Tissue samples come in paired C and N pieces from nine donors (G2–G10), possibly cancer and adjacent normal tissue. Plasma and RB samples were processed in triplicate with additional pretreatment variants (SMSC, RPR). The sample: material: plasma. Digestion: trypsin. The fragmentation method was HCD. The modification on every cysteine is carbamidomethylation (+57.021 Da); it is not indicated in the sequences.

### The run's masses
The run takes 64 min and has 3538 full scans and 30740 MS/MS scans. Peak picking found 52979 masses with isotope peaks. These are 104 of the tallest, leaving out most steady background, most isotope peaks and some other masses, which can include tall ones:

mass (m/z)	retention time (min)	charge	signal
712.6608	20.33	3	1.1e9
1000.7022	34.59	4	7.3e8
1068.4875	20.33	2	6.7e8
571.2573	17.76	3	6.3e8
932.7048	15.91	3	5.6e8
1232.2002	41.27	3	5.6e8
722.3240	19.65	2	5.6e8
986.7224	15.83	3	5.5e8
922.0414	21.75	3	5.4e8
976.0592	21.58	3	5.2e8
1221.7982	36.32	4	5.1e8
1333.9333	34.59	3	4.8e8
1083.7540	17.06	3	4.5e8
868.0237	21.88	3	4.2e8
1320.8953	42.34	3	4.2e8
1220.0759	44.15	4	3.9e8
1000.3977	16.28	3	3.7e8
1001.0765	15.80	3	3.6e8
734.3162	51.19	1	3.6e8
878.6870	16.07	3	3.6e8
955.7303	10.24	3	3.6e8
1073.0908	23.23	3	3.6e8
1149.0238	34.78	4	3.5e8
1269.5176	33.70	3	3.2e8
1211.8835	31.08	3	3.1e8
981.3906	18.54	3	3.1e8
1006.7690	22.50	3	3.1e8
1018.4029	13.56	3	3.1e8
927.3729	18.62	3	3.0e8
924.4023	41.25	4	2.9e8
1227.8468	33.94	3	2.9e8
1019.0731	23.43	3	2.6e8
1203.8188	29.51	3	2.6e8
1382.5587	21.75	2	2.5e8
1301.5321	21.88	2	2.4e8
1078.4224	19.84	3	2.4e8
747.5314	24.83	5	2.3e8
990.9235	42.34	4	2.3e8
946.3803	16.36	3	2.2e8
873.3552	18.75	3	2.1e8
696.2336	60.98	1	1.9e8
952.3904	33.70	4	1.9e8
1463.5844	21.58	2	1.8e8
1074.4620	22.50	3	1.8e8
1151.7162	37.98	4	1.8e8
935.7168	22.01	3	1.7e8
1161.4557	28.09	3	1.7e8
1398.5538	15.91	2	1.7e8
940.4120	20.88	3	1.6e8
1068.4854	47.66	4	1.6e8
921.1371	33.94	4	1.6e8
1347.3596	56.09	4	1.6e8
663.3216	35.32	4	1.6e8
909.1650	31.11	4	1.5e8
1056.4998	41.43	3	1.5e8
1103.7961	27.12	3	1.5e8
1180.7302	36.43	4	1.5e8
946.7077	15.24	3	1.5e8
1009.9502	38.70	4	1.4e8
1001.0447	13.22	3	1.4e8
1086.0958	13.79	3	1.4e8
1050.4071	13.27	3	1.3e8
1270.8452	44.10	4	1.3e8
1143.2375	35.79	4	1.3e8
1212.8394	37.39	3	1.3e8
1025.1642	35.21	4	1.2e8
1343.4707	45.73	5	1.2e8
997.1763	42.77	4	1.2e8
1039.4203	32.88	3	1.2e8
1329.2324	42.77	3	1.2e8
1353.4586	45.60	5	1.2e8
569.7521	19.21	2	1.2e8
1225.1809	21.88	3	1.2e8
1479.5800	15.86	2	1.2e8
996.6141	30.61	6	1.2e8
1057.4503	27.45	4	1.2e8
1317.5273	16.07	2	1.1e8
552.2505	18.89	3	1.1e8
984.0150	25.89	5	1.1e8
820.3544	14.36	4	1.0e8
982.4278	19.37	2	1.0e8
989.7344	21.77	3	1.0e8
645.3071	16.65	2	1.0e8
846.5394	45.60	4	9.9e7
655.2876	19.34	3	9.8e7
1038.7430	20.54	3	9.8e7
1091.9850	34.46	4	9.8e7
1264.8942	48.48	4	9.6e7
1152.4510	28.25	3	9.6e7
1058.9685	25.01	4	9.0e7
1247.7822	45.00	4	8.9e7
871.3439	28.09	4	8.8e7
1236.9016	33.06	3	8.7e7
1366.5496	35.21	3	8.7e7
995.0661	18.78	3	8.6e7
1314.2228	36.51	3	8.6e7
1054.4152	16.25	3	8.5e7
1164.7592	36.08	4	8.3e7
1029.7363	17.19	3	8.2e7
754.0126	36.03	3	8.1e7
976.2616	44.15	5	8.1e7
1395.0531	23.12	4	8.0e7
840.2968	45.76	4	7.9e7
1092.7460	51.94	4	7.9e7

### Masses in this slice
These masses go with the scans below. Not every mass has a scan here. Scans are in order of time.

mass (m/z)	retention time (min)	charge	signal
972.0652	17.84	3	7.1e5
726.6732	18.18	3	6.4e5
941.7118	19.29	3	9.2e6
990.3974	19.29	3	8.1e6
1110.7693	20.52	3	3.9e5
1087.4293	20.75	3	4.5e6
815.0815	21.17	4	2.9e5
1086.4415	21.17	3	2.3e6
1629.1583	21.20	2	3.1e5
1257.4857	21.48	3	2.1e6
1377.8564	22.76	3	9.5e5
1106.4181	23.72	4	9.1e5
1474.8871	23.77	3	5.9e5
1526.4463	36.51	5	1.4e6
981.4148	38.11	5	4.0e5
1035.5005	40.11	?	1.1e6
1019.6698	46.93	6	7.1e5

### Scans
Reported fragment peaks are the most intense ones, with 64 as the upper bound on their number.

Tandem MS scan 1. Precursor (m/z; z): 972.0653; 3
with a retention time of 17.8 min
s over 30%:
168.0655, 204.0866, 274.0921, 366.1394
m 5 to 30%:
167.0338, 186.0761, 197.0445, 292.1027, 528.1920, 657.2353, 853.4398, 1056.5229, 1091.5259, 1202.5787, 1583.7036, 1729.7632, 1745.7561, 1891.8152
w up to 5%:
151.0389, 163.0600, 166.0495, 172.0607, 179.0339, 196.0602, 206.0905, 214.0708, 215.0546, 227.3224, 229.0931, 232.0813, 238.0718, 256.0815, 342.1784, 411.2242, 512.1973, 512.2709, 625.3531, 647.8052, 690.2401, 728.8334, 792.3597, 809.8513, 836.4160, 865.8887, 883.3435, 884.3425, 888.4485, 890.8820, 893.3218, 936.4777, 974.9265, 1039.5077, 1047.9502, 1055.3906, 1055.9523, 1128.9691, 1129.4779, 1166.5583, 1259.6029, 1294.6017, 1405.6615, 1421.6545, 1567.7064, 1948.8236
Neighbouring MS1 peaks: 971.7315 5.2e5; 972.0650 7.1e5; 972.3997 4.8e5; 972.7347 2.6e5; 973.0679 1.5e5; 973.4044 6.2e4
Top candidate: NN(+2059.73)LTTYK picked at isotope +1 (confidence 0.90)
Ion assignments:
168.0655  HexNAc-2H2O oxonium
186.0761  HexNAc-H2O oxonium
204.0866  HexNAc oxonium
229.0931  b2
274.0921  NeuAc-H2O oxonium
292.1027  NeuAc oxonium
342.1784  b3
366.1394  HexHexNAc oxonium
411.2242  y3
512.1973  HexHexNAcFuc oxonium
512.2709  y4
528.1920  Hex2HexNAc oxonium
625.3531  y5
657.2353  HexHexNAcNeuAc oxonium
792.3597  Y4^2+
853.4398  Y0
1056.5229  Y1
1202.5787  Y1+Fuc
1259.6029  Y2
1405.6615  Y2+Fuc
1421.6545  Y3
1583.7036  Y4
1745.7561  Y5

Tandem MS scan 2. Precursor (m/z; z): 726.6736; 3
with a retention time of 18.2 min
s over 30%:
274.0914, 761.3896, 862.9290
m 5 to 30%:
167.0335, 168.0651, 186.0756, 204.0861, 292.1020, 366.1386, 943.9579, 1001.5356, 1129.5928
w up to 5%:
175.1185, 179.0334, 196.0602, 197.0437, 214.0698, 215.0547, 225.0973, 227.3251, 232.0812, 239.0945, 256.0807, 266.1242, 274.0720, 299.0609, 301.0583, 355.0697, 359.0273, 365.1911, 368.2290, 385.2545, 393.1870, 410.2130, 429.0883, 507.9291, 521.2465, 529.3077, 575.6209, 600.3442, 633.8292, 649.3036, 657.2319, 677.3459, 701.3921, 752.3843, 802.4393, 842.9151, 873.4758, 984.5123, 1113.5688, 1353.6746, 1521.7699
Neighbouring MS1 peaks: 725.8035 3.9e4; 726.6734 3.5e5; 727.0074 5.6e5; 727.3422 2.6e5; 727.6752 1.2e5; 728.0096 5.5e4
Top candidate: APSHQQATTAGSPLR with O-linked sugar of composition HexNAc1Hex1NeuAc1 (+656.228 Da); the site is not settled (confidence 0.90)
Ion assignments:
168.0651  HexNAc-2H2O oxonium
175.1185  y1
186.0756  HexNAc-H2O oxonium
204.0861  HexNAc oxonium
225.0973  internal SH
266.1242  internal HQ
274.0914  NeuAc-H2O oxonium
292.1020  NeuAc oxonium
365.1911  a4
366.1386  HexHexNAc oxonium
368.2290  y3-NH3
385.2545  y3
393.1870  b4
507.9291  Y0^3+
521.2465  b5
529.3077  y5
575.6209  Y1^3+
600.3442  y6
633.8292  y12^2+
649.3036  b6
657.2319  HexHexNAcNeuAc oxonium
677.3459  y13^2+
701.3921  y7
761.3896  Y0^2+
802.4393  y8
862.9290  Y1^2+
873.4758  y9
984.5123  y10-NH3
1001.5356  y10
1129.5928  y11
1353.6746  y13
1521.7699  Y0

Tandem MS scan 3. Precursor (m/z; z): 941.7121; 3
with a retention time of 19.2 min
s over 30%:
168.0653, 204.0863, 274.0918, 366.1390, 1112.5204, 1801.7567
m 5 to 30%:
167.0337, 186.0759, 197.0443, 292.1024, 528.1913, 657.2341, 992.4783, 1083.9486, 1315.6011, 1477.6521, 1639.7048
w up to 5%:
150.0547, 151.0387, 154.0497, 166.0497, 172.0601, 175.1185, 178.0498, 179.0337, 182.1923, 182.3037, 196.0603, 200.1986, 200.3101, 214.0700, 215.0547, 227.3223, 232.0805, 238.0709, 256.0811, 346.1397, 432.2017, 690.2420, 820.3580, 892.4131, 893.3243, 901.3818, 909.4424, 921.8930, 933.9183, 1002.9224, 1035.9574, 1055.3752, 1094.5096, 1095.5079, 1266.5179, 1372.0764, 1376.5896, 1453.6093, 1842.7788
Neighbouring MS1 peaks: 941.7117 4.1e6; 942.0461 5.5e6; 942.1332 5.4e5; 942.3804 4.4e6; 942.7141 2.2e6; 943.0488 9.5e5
Top candidate: unidentified

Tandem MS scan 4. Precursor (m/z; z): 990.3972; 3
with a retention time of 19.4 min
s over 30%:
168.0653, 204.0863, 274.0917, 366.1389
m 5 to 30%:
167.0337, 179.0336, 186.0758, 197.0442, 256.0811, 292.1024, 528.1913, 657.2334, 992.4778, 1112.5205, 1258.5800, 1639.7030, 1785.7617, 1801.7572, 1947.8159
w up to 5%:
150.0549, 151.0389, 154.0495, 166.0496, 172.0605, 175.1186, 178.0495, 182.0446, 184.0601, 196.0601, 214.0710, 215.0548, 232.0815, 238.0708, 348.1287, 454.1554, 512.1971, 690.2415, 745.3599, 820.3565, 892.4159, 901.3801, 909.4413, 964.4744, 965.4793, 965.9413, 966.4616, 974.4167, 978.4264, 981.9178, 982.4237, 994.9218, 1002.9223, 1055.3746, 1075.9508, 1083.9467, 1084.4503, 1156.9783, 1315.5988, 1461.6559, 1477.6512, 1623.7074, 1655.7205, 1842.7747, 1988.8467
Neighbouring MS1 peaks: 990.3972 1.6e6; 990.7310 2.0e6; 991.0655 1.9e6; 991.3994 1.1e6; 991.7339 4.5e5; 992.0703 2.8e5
Top candidate: not identified

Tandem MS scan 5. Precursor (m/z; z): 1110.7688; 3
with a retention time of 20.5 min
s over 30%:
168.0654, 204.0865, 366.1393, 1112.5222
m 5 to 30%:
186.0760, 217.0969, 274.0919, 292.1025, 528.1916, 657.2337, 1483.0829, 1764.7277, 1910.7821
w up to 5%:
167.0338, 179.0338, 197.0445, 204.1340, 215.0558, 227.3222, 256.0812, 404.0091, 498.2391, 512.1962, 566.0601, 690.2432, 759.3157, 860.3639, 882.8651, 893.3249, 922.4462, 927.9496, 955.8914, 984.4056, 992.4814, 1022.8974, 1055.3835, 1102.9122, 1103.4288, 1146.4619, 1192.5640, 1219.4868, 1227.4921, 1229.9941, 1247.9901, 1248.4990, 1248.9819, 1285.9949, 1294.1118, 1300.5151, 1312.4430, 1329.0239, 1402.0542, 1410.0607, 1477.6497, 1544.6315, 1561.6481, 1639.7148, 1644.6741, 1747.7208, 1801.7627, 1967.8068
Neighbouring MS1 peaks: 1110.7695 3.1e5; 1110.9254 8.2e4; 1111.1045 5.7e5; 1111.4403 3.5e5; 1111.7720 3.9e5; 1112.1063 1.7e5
Top candidate: ISEENETTCYMGK with an N-glycan of about 1769 Da, composition not settled (confidence 0.90)
Ion assignments:
168.0654  HexNAc-2H2O oxonium
186.0760  HexNAc-H2O oxonium
204.0865  HexNAc oxonium
204.1340  y2
366.1393  HexHexNAc oxonium
498.2391  y4
512.1962  HexHexNAcFuc oxonium
528.1916  Hex2HexNAc oxonium
759.3157  y6
860.3639  y7
882.8651  Y1^2+
955.8914  Y1+Fuc^2+
984.4056  Y2^2+
1146.4619  Y4^2+
1227.4921  b10
1561.6481  Y0
1764.7277  Y1
1910.7821  Y1+Fuc
1967.8068  Y2

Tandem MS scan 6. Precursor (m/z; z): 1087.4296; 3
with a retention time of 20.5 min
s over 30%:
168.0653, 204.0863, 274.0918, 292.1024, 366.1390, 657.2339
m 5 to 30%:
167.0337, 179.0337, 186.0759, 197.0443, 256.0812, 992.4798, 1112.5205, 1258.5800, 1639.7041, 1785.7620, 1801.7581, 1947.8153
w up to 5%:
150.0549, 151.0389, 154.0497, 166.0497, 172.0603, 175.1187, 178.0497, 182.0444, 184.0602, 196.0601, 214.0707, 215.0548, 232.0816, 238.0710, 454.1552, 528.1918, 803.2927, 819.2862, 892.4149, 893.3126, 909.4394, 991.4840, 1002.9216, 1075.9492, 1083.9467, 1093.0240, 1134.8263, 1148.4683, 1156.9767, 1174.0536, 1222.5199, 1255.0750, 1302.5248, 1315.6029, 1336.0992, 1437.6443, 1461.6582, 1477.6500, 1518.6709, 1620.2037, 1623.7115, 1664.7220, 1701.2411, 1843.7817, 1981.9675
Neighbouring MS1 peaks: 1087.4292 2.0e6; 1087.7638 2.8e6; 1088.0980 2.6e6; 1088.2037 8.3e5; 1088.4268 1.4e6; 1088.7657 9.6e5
Top candidate: no confident match

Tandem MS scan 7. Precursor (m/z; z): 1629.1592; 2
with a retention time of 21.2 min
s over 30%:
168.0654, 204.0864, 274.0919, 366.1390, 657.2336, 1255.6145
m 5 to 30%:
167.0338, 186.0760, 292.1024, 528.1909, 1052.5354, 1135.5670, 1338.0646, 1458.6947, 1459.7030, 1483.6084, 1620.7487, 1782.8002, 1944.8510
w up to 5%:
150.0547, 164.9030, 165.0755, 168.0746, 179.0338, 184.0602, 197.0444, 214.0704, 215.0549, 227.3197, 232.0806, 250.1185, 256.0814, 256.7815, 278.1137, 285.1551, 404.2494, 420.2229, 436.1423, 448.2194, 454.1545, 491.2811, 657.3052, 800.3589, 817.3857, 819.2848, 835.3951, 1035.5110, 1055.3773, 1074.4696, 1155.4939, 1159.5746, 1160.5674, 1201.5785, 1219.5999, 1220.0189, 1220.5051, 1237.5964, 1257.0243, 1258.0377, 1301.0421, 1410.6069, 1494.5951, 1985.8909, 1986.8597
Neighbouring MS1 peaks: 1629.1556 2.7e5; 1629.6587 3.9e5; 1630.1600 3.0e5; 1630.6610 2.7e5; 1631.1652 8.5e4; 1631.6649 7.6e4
Top candidate: GINYN(+2204.77)SSVAK (confidence 0.90)
Ion assignments:
168.0654  HexNAc-2H2O oxonium
186.0760  HexNAc-H2O oxonium
204.0864  HexNAc oxonium
250.1185  internal NY-CO
274.0919  NeuAc-H2O oxonium
278.1137  internal NY
285.1551  b3
292.1024  NeuAc oxonium
366.1390  HexHexNAc oxonium
404.2494  y4
420.2229  a4
448.2194  b4
491.2811  y5
528.1909  Hex2HexNAc oxonium
657.2336  HexHexNAcNeuAc oxonium
817.3857  b8-H2O
835.3951  b8
1052.5354  Y0
1255.6145  Y1
1458.6947  Y2
1459.7030  Y2 isotope
1620.7487  Y3
1782.8002  Y4
1944.8510  Y5

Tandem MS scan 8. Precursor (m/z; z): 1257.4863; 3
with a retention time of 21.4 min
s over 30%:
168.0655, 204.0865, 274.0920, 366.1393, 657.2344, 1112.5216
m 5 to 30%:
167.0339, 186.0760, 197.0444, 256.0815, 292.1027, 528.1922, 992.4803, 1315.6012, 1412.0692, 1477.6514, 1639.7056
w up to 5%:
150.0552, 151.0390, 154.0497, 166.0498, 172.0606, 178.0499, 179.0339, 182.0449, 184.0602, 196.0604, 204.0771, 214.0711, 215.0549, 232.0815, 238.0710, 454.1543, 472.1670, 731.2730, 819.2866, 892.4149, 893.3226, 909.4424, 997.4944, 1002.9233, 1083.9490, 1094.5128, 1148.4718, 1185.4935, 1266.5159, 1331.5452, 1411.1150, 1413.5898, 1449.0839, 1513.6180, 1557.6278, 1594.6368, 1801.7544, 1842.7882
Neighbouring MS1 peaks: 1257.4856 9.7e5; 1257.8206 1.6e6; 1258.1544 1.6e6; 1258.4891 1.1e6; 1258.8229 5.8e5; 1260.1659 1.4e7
Top candidate: not identified

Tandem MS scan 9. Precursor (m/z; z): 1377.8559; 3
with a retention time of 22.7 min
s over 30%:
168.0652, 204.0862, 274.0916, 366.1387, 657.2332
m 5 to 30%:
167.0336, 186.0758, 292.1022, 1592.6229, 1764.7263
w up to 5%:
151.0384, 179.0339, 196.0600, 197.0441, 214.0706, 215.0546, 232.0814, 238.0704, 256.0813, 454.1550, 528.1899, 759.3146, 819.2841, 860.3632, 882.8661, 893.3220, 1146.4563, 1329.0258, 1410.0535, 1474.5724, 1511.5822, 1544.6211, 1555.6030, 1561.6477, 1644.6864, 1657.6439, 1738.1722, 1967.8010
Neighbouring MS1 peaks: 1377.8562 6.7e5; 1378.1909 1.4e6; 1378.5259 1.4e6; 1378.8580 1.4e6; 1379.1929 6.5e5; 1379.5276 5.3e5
Top candidate: none found

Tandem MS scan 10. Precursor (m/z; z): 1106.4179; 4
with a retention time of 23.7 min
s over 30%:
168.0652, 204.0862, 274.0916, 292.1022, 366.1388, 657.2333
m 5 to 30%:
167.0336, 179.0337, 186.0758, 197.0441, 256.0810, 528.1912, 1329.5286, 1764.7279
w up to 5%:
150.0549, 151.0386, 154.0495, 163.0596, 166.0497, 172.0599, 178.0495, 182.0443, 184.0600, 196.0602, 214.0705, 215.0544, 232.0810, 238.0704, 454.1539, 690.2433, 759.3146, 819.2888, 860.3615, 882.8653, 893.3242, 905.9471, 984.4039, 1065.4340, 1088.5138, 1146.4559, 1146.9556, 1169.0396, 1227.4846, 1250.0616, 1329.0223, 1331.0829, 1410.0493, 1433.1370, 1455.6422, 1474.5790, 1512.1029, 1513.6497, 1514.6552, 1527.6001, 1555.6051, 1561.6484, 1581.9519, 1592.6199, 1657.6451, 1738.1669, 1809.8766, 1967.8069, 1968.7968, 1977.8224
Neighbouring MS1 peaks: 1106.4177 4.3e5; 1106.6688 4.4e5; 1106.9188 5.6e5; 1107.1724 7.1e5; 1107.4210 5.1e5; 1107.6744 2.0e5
Top candidate: ISEEN(+2861.00)ETTCYMGK (confidence 0.90)
Ion assignments:
168.0652  HexNAc-2H2O oxonium
186.0758  HexNAc-H2O oxonium
204.0862  HexNAc oxonium
274.0916  NeuAc-H2O oxonium
292.1022  NeuAc oxonium
366.1388  HexHexNAc oxonium
528.1912  Hex2HexNAc oxonium
657.2333  HexHexNAcNeuAc oxonium
759.3146  y6
860.3615  y7
882.8653  Y1^2+
984.4039  Y2^2+
1065.4340  Y3^2+
1146.4559  Y4^2+
1146.9556  Y4^2+ isotope
1227.4846  b10
1561.6484  Y0
1764.7279  Y1
1967.8069  Y2
1968.7968  Y2 isotope

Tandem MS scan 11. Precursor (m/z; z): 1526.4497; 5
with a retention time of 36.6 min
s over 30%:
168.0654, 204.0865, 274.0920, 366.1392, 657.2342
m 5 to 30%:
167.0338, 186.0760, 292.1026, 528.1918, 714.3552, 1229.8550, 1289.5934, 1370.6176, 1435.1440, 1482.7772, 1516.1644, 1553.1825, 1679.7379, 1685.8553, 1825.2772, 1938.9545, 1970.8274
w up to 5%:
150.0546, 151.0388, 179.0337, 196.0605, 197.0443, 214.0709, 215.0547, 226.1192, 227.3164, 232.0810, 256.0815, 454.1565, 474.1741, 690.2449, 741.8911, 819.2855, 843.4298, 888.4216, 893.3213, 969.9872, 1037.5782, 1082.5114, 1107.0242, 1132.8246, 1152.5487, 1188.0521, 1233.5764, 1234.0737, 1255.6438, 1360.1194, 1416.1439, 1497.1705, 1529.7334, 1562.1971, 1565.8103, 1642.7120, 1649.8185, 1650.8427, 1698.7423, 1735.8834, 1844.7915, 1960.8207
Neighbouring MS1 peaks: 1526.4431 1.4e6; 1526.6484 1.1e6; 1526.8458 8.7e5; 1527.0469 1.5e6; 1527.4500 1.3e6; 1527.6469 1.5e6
Top candidate: unidentified

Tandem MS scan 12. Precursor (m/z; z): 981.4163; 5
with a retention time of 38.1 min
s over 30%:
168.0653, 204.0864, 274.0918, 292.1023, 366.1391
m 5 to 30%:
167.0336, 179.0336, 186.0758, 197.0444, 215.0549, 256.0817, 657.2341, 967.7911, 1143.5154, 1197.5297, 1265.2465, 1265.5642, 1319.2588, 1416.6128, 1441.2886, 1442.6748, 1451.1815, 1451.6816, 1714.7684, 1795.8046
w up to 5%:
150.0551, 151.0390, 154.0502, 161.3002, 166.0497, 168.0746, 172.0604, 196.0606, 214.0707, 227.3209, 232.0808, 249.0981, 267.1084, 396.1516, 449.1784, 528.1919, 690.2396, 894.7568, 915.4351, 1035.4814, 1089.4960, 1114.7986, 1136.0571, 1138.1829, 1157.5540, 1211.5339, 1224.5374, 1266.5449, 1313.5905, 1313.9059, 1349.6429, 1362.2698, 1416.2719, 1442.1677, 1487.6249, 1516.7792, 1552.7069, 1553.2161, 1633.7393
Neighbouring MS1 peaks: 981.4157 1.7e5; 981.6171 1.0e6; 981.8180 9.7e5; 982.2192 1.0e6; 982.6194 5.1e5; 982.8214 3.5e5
Top candidate: unknown

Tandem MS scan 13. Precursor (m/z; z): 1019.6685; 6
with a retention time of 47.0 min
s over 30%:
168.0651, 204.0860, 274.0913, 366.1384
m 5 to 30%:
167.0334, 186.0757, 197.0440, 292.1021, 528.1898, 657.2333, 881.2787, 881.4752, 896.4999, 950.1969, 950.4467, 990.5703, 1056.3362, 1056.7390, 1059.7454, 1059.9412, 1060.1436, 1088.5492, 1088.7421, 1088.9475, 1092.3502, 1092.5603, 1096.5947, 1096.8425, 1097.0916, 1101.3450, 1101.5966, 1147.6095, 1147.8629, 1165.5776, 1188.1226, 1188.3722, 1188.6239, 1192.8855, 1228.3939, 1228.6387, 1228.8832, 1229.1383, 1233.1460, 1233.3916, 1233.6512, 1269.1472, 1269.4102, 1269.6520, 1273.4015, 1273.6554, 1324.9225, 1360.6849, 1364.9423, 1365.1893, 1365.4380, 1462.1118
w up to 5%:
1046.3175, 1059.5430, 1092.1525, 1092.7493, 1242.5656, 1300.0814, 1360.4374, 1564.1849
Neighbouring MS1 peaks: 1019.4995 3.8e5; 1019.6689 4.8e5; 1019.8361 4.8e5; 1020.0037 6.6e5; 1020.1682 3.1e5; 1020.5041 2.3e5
Top candidate: no peptide assigned

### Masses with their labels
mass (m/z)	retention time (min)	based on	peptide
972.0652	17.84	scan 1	NN(+2059.73)LTTYK picked at isotope +1
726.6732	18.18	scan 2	APSHQQATTAGSPLR plus O-linked sugar of composition HexNAc1Hex1NeuAc1 (+656.228 Da), site not determined
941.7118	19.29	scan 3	unassigned
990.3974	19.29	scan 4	unassigned
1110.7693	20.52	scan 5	ISEENETTCYMGK plus an N-glycan near 1769 Da; its composition is open
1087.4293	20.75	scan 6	unassigned
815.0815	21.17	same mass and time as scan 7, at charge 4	GINYN(+2204.77)SSVAK
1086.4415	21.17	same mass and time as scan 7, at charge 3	GINYN(+2204.77)SSVAK
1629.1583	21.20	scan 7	GINYN(+2204.77)SSVAK
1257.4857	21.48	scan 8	unassigned
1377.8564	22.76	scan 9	unassigned
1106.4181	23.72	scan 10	ISEEN(+2861.00)ETTCYMGK
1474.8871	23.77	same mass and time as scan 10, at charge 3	ISEEN(+2861.00)ETTCYMGK
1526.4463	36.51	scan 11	unassigned
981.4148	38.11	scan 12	unassigned
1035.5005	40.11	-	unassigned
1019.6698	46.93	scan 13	unassigned